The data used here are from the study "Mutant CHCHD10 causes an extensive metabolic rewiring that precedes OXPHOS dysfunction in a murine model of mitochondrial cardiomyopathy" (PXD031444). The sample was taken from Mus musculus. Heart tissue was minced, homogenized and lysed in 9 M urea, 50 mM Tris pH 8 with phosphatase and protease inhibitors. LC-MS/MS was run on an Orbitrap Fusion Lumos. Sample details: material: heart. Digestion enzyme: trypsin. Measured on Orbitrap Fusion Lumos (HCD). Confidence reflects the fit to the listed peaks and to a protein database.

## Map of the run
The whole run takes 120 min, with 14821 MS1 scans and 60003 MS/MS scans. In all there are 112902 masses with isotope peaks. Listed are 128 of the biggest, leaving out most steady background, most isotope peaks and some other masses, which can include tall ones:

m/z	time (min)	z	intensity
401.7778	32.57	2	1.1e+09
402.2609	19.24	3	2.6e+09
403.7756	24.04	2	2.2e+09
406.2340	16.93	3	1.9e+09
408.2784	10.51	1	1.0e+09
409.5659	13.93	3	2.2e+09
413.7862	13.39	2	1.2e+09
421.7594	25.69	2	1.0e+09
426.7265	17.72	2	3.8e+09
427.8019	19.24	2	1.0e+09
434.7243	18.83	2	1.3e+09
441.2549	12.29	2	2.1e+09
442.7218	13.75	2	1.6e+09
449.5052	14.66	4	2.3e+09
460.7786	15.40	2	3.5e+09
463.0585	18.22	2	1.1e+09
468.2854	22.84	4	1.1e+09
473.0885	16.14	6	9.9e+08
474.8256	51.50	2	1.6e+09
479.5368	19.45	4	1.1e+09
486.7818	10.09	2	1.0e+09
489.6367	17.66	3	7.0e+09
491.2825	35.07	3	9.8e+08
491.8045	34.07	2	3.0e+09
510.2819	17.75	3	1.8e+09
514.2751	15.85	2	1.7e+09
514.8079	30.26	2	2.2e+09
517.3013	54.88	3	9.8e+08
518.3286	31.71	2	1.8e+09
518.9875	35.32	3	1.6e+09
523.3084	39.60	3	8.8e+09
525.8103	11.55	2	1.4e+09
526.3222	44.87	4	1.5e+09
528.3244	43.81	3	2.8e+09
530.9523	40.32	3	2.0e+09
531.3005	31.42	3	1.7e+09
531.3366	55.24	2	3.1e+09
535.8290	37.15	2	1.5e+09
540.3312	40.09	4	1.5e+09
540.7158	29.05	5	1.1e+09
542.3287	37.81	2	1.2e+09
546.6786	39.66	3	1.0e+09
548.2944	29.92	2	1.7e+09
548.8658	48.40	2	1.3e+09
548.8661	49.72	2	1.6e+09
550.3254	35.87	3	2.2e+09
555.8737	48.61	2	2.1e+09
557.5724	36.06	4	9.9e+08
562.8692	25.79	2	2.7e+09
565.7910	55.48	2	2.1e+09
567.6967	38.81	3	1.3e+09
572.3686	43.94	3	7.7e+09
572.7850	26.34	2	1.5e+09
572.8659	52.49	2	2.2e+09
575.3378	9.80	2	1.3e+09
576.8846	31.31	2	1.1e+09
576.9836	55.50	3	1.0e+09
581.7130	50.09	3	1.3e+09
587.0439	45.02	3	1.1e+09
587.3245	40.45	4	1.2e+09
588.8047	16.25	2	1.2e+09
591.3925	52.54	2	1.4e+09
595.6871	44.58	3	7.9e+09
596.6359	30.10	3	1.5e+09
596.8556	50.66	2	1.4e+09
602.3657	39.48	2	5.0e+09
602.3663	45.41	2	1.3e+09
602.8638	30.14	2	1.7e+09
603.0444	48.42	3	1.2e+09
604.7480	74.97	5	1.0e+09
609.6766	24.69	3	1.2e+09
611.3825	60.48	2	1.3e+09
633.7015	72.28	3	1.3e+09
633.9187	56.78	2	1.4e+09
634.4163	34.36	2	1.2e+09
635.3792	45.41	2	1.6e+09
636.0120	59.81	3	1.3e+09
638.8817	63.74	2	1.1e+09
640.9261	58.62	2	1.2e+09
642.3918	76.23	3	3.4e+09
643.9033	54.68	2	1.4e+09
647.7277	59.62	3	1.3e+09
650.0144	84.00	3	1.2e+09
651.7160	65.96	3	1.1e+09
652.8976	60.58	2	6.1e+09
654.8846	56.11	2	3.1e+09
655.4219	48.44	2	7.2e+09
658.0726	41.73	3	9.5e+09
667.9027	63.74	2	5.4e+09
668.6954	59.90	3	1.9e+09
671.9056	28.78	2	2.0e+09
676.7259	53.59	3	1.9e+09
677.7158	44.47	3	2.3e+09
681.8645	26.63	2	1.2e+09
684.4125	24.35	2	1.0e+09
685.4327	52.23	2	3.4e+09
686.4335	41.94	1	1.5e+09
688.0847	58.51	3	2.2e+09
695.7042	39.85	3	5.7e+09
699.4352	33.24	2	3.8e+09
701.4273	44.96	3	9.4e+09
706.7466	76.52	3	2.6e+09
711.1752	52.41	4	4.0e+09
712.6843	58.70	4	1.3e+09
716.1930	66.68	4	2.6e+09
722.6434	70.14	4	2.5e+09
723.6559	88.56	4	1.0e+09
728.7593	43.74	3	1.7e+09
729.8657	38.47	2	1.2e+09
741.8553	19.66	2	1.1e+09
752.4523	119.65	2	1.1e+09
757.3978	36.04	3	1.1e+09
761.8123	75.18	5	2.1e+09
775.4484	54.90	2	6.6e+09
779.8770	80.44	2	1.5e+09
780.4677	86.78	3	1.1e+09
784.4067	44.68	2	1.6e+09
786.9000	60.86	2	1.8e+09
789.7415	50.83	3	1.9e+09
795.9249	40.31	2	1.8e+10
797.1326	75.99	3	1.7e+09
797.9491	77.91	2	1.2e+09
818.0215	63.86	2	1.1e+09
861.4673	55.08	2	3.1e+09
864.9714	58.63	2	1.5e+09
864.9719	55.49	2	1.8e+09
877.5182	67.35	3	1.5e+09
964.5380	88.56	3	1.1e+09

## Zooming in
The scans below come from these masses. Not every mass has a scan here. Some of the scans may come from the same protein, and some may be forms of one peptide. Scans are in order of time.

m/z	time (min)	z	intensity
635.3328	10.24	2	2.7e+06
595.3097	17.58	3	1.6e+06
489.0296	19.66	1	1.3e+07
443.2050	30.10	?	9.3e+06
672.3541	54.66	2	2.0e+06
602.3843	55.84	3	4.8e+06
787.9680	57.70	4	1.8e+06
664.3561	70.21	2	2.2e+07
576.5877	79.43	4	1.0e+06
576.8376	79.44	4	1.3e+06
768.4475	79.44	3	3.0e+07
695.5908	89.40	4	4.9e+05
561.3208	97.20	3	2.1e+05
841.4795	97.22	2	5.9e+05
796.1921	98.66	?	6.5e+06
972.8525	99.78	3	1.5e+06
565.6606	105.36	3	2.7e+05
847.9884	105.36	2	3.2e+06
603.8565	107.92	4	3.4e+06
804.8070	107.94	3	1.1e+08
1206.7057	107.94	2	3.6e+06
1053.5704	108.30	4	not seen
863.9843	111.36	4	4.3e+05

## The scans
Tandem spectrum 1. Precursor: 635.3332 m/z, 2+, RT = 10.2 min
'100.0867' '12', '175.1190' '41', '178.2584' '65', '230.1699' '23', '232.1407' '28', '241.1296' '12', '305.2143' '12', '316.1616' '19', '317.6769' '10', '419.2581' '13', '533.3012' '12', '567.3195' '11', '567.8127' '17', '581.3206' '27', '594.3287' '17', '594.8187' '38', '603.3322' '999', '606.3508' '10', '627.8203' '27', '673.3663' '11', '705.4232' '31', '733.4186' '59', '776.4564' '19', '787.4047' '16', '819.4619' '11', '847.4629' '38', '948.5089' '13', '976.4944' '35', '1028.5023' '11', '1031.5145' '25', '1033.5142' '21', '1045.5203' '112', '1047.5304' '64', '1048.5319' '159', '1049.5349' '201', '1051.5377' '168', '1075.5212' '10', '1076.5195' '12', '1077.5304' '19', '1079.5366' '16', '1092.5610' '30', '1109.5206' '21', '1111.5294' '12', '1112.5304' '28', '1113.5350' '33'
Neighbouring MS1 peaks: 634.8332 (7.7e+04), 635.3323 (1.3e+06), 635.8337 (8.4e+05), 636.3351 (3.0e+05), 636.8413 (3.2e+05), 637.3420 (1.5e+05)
Fragment annotation:
y1 +R 175.12
b1 +[TMTpro]-N 419.26
b2 +N 533.30
b4 +TV 733.42
b5 +N 847.46
b6 +T 948.51
y6-64 673.37
y7-64 787.40
b7-18 1077.53
a3 606.35
a4 705.42
a5 819.46
precursor-64^2 603.33
tag ion 305.21
Candidates, best first:
  [TMTpro]-NNTVNTM[Oxidation]R: fairly high

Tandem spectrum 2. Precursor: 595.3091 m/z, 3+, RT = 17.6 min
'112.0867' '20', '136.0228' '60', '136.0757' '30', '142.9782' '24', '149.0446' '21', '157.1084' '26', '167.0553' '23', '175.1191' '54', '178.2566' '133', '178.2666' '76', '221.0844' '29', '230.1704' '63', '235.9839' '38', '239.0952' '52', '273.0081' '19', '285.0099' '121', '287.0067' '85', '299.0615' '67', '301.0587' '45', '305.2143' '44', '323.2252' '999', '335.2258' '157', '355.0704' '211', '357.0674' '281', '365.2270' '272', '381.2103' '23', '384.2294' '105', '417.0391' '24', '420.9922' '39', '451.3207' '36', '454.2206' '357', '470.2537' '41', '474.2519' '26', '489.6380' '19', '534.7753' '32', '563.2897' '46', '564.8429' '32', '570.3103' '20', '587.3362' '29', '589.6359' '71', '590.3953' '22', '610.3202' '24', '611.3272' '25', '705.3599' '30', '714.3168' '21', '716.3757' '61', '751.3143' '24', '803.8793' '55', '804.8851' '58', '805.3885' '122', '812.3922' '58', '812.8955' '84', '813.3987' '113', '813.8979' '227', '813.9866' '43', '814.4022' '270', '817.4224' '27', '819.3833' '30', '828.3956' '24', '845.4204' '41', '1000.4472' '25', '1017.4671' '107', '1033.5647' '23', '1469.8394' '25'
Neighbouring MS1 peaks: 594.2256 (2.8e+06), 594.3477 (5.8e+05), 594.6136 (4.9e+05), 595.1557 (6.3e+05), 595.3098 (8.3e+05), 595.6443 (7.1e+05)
Fragment annotation:
y1 +R 175.12
y3^2 +C[Carbamidomethyl]K[TMTpro] 384.23
y5^2 +GD 470.25
y6^2 +E 534.78
y11^2 814.40
b4 474.25
b5 +I 587.34
b6 +E 716.38
b7 +E 845.42
b9 +GD 1017.47
y1-18 157.11
y2-17 590.40
b5-17 570.31
b7-17 828.40
b9-17 1000.45
a7 817.42
precursor-17^3 589.64
R-17 immonium 112.09
tag ion 305.21
Candidates, best first:
  RMSVIEEGDC[Carbamidomethyl]K[TMTpro]R: high

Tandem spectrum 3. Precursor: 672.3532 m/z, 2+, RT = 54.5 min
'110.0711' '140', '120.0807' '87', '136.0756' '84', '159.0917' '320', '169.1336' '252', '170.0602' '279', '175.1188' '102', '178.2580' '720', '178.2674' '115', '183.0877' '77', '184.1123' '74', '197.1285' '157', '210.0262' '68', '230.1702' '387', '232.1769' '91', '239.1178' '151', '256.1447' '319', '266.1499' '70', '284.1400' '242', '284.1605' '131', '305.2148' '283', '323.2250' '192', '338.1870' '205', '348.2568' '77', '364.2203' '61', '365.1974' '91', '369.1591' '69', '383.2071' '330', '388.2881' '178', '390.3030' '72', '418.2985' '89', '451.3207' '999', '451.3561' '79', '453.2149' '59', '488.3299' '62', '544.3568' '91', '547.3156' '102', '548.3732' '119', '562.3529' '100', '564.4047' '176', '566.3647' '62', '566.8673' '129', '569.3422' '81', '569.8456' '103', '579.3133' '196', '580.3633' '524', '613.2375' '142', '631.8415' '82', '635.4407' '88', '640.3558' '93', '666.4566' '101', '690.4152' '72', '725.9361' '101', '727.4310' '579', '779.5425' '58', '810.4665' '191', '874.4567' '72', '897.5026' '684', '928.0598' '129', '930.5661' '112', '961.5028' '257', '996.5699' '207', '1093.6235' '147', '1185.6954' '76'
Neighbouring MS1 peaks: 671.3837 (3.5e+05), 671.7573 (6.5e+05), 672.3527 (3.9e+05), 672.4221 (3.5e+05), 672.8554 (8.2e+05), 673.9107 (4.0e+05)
Fragment annotation:
y1 +K[TMTpro] 451.32
y2 +E 580.36
y3 +F 727.43
y5 +SM[Oxidation] 961.50
y7^2 +PV 579.31
b2 +WP 284.14
b3 +V 383.21
y2-18 562.35
y4-64 810.47
y5-64 897.50
y6-64 996.57
y7-64 1093.62
y7-64^2 547.32
b3-18 365.20
a2 256.14
precursor-64^2 640.36
int. PVS-18 266.15
int. PVS 284.16
F immonium 120.08
W immonium 159.09
tag ion 305.21
Candidates, best first:
  WPVSM[Oxidation]FEK[TMTpro]: high

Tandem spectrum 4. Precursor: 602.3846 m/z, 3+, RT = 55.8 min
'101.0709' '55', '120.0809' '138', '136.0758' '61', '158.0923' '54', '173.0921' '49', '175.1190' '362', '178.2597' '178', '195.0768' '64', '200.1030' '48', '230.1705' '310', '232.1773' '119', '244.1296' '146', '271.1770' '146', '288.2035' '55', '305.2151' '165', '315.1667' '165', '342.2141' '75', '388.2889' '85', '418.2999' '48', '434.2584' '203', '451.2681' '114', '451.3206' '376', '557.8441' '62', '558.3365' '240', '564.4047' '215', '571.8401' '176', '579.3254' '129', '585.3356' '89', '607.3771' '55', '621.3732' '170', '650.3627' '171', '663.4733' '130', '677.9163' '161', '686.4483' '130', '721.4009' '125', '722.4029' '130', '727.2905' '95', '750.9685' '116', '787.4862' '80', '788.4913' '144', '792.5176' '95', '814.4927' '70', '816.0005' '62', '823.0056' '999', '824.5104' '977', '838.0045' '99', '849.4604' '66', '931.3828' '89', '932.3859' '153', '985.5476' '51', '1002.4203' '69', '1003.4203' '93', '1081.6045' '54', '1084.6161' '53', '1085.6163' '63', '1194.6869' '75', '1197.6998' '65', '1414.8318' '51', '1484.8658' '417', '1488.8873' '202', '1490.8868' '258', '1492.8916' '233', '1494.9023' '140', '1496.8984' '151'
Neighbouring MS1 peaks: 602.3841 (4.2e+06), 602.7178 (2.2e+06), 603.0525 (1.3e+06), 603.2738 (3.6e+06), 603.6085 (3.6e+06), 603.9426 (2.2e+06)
Fragment annotation:
y1 +K[TMTpro] 451.32
y2 +L 564.40
y3 +V 663.47
y4 +E 792.52
y6^2 +FK[TMTpro] 686.45
b1 +[TMTpro]-E 434.26
b4^2 +FK[TMTpro]E 571.84
b5^2 +V 621.37
b6^2 +L 677.92
F immonium 120.08
tag ion 305.22
Candidates, best first:
  [TMTpro]-EFK[TMTpro]EVLK[TMTpro]: high

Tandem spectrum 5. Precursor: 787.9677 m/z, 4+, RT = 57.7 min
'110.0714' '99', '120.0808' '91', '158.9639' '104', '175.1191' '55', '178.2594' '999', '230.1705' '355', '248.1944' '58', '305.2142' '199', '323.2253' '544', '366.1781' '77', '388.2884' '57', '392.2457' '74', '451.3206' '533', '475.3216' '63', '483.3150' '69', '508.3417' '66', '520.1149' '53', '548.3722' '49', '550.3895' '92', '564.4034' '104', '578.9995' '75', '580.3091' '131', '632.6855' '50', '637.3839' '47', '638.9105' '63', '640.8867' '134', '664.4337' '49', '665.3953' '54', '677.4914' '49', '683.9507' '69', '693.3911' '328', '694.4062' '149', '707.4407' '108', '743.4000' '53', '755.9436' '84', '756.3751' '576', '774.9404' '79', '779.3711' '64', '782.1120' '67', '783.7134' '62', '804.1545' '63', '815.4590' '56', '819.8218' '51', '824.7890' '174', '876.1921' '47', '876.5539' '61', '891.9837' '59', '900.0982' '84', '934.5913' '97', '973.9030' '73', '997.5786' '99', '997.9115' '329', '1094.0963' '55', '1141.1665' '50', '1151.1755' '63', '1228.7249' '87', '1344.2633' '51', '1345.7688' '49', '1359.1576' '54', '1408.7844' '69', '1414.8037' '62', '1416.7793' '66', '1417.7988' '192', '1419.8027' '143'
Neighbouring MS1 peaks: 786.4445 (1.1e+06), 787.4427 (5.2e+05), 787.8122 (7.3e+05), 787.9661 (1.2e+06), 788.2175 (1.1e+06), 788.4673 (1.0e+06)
Fragment annotation:
y1 +K[TMTpro] 451.32
y2 +L 564.40
y3 +I 677.49
y5 +QE 934.59
y6^2 +K[TMTpro] 683.95
y7^2 +K[TMTpro] 900.10
y13^2 1228.72
y15^3 +GL 876.19
b1 +[TMTpro]-S 392.25
b3 +MG 580.31
b4 +L 693.39
b11^2 891.98
b14^3 +K[TMTpro]QE 824.79
a4 665.40
precursor-17^4 783.71
tag ion 305.21
Candidates, best first:
  [TMTpro]-SMGLPTSDEQK[TMTpro]K[TMTpro]QEILK[TMTpro]: high

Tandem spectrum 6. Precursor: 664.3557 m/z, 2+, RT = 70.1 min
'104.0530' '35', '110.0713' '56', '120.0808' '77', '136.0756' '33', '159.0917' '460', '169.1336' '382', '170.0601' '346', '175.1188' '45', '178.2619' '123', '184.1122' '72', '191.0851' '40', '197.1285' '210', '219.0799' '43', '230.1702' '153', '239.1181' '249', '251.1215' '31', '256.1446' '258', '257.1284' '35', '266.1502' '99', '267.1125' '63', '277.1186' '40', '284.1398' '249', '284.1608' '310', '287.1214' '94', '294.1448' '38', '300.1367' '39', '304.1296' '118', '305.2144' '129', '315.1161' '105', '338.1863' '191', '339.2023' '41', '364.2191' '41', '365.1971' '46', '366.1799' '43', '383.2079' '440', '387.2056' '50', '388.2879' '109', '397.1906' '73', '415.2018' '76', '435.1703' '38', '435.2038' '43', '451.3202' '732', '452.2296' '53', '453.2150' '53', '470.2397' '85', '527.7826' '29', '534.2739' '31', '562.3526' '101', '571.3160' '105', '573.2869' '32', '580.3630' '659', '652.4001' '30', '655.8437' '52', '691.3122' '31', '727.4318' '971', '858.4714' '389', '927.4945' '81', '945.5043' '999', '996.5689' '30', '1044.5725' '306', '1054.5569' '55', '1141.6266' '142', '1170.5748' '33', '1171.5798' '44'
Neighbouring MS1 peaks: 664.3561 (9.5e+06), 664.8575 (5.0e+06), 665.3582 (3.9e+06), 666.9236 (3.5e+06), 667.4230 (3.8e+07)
Compared with scan 3, the neutral mass is about 16.00 Da lighter. Shared peaks include that scan's b2, b3, y1, y2 and y3. Moved by the same mass, divided by the ion's charge: that scan's y5 to 945.50, y7^2 to 571.32.
Fragment annotation:
y1 +K[TMTpro] 451.32
y2 +E 580.36
y3 +F 727.43
y4 +M 858.47
y5 +S 945.50
y6 +V 1044.57
y7 +P 1141.63
y7^2 571.32
b2 +WP 284.14
b3 +V 383.21
b4 +S 470.24
y2-18 562.35
y5-18 927.49
b3-18 365.20
b4-18 452.23
a2 256.14
precursor-17^2 655.84
int. PV-28 169.13
int. SM-28 191.09
int. PV 197.13
int. SM 219.08
int. PVS-18 266.15
int. FE 277.12
int. PVS 284.16
int. PVSM 415.20
int. PVSMFE 691.31
M immonium 104.05
F immonium 120.08
W immonium 159.09
tag ion 305.21
Candidates, best first:
  WPVSMFEK[TMTpro]: high

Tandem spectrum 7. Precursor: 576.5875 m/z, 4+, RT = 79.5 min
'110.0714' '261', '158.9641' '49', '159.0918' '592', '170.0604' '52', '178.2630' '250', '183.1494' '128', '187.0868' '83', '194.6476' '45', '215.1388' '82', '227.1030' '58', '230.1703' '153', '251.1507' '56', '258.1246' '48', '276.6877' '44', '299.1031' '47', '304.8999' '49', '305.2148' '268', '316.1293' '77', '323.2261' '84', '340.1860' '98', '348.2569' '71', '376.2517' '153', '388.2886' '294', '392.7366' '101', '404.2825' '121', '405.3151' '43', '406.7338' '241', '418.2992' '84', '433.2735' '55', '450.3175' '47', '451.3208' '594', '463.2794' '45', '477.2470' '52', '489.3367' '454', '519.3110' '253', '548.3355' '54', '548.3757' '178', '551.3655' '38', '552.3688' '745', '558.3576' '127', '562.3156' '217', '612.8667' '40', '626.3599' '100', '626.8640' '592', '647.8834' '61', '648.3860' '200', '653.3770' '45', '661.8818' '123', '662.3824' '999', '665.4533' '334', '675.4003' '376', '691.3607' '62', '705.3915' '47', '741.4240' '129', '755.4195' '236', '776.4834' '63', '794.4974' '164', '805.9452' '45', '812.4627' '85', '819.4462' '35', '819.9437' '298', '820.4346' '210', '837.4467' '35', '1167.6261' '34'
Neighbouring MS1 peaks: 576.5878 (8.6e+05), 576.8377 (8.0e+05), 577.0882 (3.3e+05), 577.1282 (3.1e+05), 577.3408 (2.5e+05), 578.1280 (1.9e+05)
Fragment annotation:
y1 +K[TMTpro] 451.32
y2 +T 552.37
y2^2 276.69
y3 +I 665.45
y4 +E 794.50
b1 +[TMTpro]-V 404.28
b2 +D 519.31
b3 +W 705.39
b5^2 +DK[TMTpro] 626.86
b6^2 +A 662.38
b7^2 +W 755.42
b8^2 +E 819.94
y4-18 776.48
b6-18^2 653.38
int. IT 215.14
int. AW 258.12
int. WE 316.13
int. DK[TMTpro] 548.34
W immonium 159.09
tag ion 305.21
Candidates, best first:
  [TMTpro]-VDWDK[TMTpro]AWEITK[TMTpro]: high

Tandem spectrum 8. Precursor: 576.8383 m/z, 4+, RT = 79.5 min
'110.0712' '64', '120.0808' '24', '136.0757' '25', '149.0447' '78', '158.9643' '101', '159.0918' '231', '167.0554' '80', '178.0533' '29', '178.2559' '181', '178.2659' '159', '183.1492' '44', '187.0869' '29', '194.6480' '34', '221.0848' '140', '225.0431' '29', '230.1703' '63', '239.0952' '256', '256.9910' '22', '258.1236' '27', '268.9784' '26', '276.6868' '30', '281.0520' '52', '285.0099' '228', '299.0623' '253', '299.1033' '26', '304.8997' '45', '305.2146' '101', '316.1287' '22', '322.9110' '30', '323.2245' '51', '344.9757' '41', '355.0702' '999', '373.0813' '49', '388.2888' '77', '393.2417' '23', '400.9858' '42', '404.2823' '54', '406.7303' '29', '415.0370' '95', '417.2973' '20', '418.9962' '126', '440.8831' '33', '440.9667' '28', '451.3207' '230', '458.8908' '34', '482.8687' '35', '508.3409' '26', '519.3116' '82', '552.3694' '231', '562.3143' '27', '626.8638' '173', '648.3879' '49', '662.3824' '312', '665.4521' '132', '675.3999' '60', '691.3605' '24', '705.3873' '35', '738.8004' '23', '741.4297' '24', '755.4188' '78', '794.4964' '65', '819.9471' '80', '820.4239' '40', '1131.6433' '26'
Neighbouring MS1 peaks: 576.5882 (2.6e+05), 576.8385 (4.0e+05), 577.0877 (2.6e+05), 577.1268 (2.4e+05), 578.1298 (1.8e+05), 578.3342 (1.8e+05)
Fragment annotation:
y1 +K[TMTpro] 451.32
y2 +T 552.37
y2^2 276.69
y3 +I 665.45
y4 +E 794.50
b1 +[TMTpro]-V 404.28
b2 +D 519.31
b3 +W 705.39
b4 +D 820.42
b5^2 +K[TMTpro] 626.86
b6^2 +A 662.38
b7^2 +W 755.42
b8^2 +E 819.95
W immonium 159.09
tag ion 305.21
Candidates, best first:
  [TMTpro]-VDWDK[TMTpro]AWEITK[TMTpro] picked at isotope +1: high

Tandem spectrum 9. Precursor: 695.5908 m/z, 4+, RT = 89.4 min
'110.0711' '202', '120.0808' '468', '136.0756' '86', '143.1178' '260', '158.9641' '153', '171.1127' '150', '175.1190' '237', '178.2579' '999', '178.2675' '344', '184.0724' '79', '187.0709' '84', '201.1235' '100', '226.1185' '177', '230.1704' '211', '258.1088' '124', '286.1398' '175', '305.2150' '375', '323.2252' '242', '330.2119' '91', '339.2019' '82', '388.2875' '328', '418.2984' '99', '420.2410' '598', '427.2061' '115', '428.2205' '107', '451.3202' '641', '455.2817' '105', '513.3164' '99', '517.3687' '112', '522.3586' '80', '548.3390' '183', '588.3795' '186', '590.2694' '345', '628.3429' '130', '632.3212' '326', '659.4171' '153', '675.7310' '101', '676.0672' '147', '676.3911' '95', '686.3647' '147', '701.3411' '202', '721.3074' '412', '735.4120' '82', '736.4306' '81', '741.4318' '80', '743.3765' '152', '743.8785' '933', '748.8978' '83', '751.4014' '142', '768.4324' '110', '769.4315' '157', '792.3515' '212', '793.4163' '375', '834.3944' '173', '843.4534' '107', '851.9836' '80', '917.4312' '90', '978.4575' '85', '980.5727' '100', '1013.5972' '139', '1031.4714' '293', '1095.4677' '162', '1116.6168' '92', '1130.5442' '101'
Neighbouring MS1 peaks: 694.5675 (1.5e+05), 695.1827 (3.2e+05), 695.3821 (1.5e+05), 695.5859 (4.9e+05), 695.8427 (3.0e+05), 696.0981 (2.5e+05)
Fragment annotation:
y1 +R 175.12
y3 +HD 427.21
y4 +Y 590.27
y5 +M 721.31
y6 +L 834.39
y8 +NM[Oxidation] 1095.47
b1 +[TMTpro]-D 420.24
b3 +PD 632.32
b4 +C[Carbamidomethyl] 792.35
b6^2 +FK[TMTpro] 686.36
b7^2 +D 743.88
b8^2 +V 793.42
y7-64 917.43
y8-64 1031.47
y9-64 1130.54
H immonium 110.07
F immonium 120.08
Y immonium 136.08
tag ion 305.22
Candidates, best first:
  [TMTpro]-DPDC[Carbamidomethyl]FK[TMTpro]DVVNM[Oxidation]LMYHDR: fairly high

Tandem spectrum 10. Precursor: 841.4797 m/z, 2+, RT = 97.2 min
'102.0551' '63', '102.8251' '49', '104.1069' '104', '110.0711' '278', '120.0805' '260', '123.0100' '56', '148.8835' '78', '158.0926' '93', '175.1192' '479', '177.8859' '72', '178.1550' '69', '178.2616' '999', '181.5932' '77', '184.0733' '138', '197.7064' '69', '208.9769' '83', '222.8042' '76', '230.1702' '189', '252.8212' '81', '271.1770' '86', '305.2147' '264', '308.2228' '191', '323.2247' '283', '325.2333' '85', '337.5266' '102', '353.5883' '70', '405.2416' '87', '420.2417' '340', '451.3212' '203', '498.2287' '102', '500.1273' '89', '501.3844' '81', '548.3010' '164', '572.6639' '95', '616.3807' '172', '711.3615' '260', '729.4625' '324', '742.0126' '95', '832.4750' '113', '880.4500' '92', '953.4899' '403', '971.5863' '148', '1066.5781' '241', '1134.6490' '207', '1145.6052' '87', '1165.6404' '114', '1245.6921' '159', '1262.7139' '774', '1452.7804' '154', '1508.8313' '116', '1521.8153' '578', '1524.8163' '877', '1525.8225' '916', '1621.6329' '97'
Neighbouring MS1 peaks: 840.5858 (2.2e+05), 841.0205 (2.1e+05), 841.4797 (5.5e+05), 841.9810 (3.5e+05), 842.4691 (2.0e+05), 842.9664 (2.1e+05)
Fragment annotation:
y1 +R 175.12
y6 616.38
y7 +L 729.46
y9 +LE 971.59
y10 +Y 1134.65
y11 +Q 1262.71
b1 +[TMTpro]-D 420.24
b2 +Q 548.30
b3 +Y 711.36
b5 +LE 953.49
b6 +L 1066.58
b7 +V 1165.64
y1-17 158.09
y2-17 271.18
y11-17 1245.69
precursor-18^2 832.48
E immonium 102.06
tag ion 305.21
Candidates, best first:
  [TMTpro]-DQYLELVSAALR: high

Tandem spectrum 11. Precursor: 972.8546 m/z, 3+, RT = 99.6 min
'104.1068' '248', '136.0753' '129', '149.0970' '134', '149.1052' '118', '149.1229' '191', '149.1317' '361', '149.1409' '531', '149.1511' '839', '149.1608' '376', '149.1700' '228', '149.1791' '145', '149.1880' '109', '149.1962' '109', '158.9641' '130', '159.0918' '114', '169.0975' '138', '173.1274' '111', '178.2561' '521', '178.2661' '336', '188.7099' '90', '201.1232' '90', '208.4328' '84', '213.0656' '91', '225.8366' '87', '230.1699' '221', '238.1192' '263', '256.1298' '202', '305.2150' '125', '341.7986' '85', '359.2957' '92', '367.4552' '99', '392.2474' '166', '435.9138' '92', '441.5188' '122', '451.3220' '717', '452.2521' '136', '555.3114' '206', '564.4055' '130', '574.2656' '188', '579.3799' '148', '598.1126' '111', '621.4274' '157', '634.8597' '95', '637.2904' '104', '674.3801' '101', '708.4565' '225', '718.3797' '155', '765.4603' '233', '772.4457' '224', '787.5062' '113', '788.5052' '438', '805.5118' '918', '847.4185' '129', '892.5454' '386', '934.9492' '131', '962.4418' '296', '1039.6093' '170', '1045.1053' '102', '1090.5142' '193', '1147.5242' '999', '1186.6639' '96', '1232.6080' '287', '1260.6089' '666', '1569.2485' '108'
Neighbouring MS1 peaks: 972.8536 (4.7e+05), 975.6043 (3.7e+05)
Fragment annotation: no ion series assigned
Candidates, best first: unknown
A peptide near this m/z would explain some peaks: [TMTpro]-SYYEDQGIPASITFFSPSGLK[TMTpro]/3 at m/z 972.52, with y1 451.32, b2 555.31, y2 564.41, y3 621.43, y4 708.46, y5 805.51, b4 847.42, y6 892.55, b5 962.44, y7 1039.61, b7 1147.52, b8 1260.61

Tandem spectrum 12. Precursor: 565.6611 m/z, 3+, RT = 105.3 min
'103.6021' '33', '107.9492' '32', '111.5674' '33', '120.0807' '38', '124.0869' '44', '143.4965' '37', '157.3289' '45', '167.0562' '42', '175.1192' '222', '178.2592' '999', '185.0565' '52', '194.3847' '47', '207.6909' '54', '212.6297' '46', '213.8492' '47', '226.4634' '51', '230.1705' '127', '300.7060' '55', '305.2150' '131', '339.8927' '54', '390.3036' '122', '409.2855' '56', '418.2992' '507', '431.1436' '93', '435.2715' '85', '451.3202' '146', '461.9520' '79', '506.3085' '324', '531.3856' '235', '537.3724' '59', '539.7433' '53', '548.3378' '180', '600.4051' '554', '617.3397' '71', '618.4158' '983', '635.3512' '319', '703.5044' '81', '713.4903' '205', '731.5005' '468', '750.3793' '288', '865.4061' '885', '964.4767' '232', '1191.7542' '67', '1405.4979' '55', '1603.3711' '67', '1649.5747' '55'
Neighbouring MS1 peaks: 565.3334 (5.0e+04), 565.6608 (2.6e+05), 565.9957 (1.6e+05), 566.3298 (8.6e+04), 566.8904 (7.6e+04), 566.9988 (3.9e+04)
Fragment annotation:
y1 +R 175.12
y3 +FI 435.27
y4 +A 506.31
y5 +E 635.35
y6 +D 750.38
y7 +D 865.41
y8 +V 964.48
b1 +[TMTpro]-L 418.30
b2 +L 531.39
b3 +S 618.42
b4 +L 731.50
y5-18 617.34
b3-18 600.41
b4-18 713.49
a1 390.30
a4 703.50
int. DDEA 431.14
F immonium 120.08
tag ion 305.22
Candidates, best first:
  [TMTpro]-LLSLVDDEAFIR: high

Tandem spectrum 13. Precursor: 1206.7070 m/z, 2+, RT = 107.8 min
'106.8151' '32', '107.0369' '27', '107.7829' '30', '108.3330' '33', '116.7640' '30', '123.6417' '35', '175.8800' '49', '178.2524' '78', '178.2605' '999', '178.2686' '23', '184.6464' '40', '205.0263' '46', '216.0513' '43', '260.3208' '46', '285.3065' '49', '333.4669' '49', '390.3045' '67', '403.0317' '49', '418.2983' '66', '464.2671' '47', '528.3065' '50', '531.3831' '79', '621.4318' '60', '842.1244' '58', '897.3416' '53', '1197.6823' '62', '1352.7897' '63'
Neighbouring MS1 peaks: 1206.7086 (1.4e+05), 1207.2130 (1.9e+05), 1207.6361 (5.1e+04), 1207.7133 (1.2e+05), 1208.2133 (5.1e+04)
Against scan 12, the neutral mass is about 717.44 Da heavier. Recurring here: that scan's b1 and b2. Shifted by that mass: scan 12's y5 to 1352.79 (y9 here).
Fragment annotation:
y3 +VAK[TMTpro] 621.43
y9 1352.79
b1 +[TMTpro]-L 418.30
b2 +L 531.38
a1 390.30
precursor-18^2 1197.68
Candidates, best first:
  [TMTpro]-LLSLVDDEAFIRDVAK[TMTpro]: fairly high

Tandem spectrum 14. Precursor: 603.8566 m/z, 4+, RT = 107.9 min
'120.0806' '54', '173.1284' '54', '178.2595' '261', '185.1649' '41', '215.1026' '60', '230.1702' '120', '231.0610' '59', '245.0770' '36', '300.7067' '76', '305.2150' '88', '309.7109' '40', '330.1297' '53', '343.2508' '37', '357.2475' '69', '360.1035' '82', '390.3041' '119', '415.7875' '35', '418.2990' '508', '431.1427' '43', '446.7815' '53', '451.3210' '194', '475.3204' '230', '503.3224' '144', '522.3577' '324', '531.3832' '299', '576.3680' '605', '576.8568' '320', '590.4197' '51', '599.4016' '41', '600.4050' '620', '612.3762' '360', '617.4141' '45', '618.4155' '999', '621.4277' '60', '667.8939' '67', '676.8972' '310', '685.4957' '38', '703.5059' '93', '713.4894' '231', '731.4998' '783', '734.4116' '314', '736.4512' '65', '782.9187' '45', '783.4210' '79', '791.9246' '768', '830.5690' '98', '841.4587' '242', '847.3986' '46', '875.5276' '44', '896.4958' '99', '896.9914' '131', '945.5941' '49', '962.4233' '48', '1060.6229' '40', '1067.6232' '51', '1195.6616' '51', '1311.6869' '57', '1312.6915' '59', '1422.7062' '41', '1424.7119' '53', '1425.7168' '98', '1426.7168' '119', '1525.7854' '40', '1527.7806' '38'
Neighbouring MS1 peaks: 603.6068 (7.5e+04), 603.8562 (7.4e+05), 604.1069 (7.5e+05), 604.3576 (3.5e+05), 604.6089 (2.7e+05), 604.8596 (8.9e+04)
The same neutral mass as scan 13, in a different charge state and at about the same time. Shared peaks include scan 13's b1, b2 and y3.
Fragment annotation:
y1 +K[TMTpro] 451.32
y2 +A 522.36
y3 +V 621.43
y4 +D 736.45
y5^2 +R 446.78
y6^2 +I 503.32
y7^2 +F 576.86
y8^2 +A 612.38
y9^2 +E 676.90
y10^2 +D 734.41
y11^2 +D 791.92
y12^2 +V 841.46
b1 +[TMTpro]-L 418.30
b2 +L 531.38
b3 +S 618.42
b4 +L 731.50
b5 +V 830.57
b6 +D 945.59
b7 +D 1060.62
b13^2 896.50
y5-17 875.53
y9-18^2 667.89
y11-18^2 782.92
b3-18 600.41
b4-18 713.49
a1 390.30
a3 590.42
a4 703.51
int. VD 215.10
int. DD 231.06
int. DE 245.08
int. VDD 330.13
int. DDE 360.10
int. DDEA 431.14
F immonium 120.08
tag ion 305.22
y11-18^2 M+1 783.42
b13^2 M+1 896.99
Candidates, best first:
  [TMTpro]-LLSLVDDEAFIRDVAK[TMTpro]: high

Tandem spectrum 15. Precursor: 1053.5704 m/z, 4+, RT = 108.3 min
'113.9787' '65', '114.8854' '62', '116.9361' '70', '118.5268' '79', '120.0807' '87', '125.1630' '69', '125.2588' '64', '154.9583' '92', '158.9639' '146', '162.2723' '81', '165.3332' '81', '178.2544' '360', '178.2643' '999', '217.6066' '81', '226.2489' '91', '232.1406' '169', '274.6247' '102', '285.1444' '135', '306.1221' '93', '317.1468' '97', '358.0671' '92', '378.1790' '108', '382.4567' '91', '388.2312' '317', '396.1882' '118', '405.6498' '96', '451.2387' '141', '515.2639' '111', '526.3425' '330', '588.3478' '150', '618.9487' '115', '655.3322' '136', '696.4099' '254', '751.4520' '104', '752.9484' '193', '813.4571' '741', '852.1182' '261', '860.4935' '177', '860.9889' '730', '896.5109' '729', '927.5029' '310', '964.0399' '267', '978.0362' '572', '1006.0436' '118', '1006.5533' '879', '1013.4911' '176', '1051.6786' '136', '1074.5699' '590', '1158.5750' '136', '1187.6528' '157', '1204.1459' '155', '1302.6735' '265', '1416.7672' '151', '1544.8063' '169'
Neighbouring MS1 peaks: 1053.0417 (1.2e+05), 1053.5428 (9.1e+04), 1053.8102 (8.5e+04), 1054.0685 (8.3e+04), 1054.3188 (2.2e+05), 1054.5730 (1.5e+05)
Fragment annotation:
y2 +GR 232.14
y4 +GV 388.23
y6 +TV 588.35
y8 +PQ 813.46
y9 +N 927.50
y10 +F 1074.57
y11 +I 1187.65
y12 +D 1302.67
y14 +EI 1544.81
b4 1051.68
b4^2 526.34
b7^2 +PQD 696.41
b8^2 +L 752.95
b10^2 +TD 860.99
b11^2 +A 896.51
b12^2 +Y 978.04
b13^2 +G 1006.55
b17^2 1204.15
int. PPSN 396.19
F immonium 120.08
Candidates, best first:
  [TMTpro]-LNSK[TMTpro]PQDLTDAYGPPSNFLEIDIFNPQTVGVGR: fairly high

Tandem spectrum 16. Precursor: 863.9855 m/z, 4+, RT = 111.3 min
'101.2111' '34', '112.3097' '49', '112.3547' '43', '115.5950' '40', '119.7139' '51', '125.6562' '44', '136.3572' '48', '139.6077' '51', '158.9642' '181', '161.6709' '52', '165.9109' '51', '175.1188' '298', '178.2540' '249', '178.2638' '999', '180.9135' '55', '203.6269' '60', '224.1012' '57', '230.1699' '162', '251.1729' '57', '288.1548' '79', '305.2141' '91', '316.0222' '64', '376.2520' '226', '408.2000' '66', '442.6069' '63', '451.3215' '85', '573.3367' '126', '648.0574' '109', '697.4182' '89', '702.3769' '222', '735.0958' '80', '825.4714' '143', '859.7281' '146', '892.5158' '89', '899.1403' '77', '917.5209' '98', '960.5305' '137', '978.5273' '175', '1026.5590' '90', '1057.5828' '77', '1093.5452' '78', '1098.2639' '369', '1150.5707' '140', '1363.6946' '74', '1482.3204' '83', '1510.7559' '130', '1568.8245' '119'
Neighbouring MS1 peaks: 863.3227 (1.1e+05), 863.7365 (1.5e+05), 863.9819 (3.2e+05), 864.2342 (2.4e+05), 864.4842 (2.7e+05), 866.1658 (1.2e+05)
Fragment annotation:
y1 +R 175.12
y5 573.34
y8 +YIE 978.53
y9 +D 1093.55
y10 +G 1150.57
y12 +NV 1363.69
y13 +F 1510.76
b1 +[TMTpro]-A 376.25
b4 +PND 702.38
b9^3 648.06
b11^3 +FN 735.10
b14^3 +VGD 825.47
b16^3 +YI 917.52
b17^3 +E 960.53
tag ion 305.21
Candidates, best first:
  [TMTpro]-APNDFK[TMTpro]LK[TMTpro]DFNVGDYIEAVLDR picked at isotope +1: high

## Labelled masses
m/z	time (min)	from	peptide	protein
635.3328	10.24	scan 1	[TMTpro]-NNTVNTM[Oxidation]R	Pygb (or a close relative)
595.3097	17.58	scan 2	RMSVIEEGDC[Carbamidomethyl]K[TMTpro]R	Pygb
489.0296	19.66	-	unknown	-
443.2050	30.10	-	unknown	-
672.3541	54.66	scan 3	WPVSM[Oxidation]FEK[TMTpro]	Pygb
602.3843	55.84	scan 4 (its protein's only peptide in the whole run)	[TMTpro]-EFK[TMTpro]EVLK[TMTpro]	Ube2k (rests on one peptide)
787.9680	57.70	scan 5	[TMTpro]-SMGLPTSDEQK[TMTpro]K[TMTpro]QEILK[TMTpro]	Nudc
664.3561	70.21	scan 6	WPVSMFEK[TMTpro]	Pygb
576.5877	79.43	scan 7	[TMTpro]-VDWDK[TMTpro]AWEITK[TMTpro]	Pygb
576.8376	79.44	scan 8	[TMTpro]-VDWDK[TMTpro]AWEITK[TMTpro] picked at isotope +1	Pygb
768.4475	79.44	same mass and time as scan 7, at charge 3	[TMTpro]-VDWDK[TMTpro]AWEITK[TMTpro]	Pygb
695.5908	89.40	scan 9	[TMTpro]-DPDC[Carbamidomethyl]FK[TMTpro]DVVNM[Oxidation]LMYHDR	Pygb
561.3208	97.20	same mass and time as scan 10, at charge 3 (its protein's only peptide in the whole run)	[TMTpro]-DQYLELVSAALR	Noa1 (rests on one peptide)
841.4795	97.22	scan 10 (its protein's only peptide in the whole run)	[TMTpro]-DQYLELVSAALR	Noa1 (rests on one peptide)
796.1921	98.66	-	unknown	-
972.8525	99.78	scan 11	unknown	-
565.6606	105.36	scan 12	[TMTpro]-LLSLVDDEAFIR	Pygb
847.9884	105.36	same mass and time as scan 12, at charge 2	[TMTpro]-LLSLVDDEAFIR	Pygb
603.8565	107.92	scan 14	[TMTpro]-LLSLVDDEAFIRDVAK[TMTpro]	Pygb
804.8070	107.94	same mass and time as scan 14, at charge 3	[TMTpro]-LLSLVDDEAFIRDVAK[TMTpro]	Pygb
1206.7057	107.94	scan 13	[TMTpro]-LLSLVDDEAFIRDVAK[TMTpro]	Pygb
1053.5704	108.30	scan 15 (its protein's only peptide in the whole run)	[TMTpro]-LNSK[TMTpro]PQDLTDAYGPPSNFLEIDIFNPQTVGVGR	Snx12 (rests on one peptide)
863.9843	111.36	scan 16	[TMTpro]-APNDFK[TMTpro]LK[TMTpro]DFNVGDYIEAVLDR picked at isotope +1	Pygb

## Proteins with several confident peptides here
- Scans 1, 2, 3, 6, 7, 8, 9, 12, 13, 14 and 16: 8 peptides of Glycogen phosphorylase, brain form (Pygb, Q8CI94). These scans cover residues 236-243, 249-270, 360-370, 388-395, 428-439, 522-537 and 755-771 of its 843 residues. 1 of the peptides could also come from a close relative.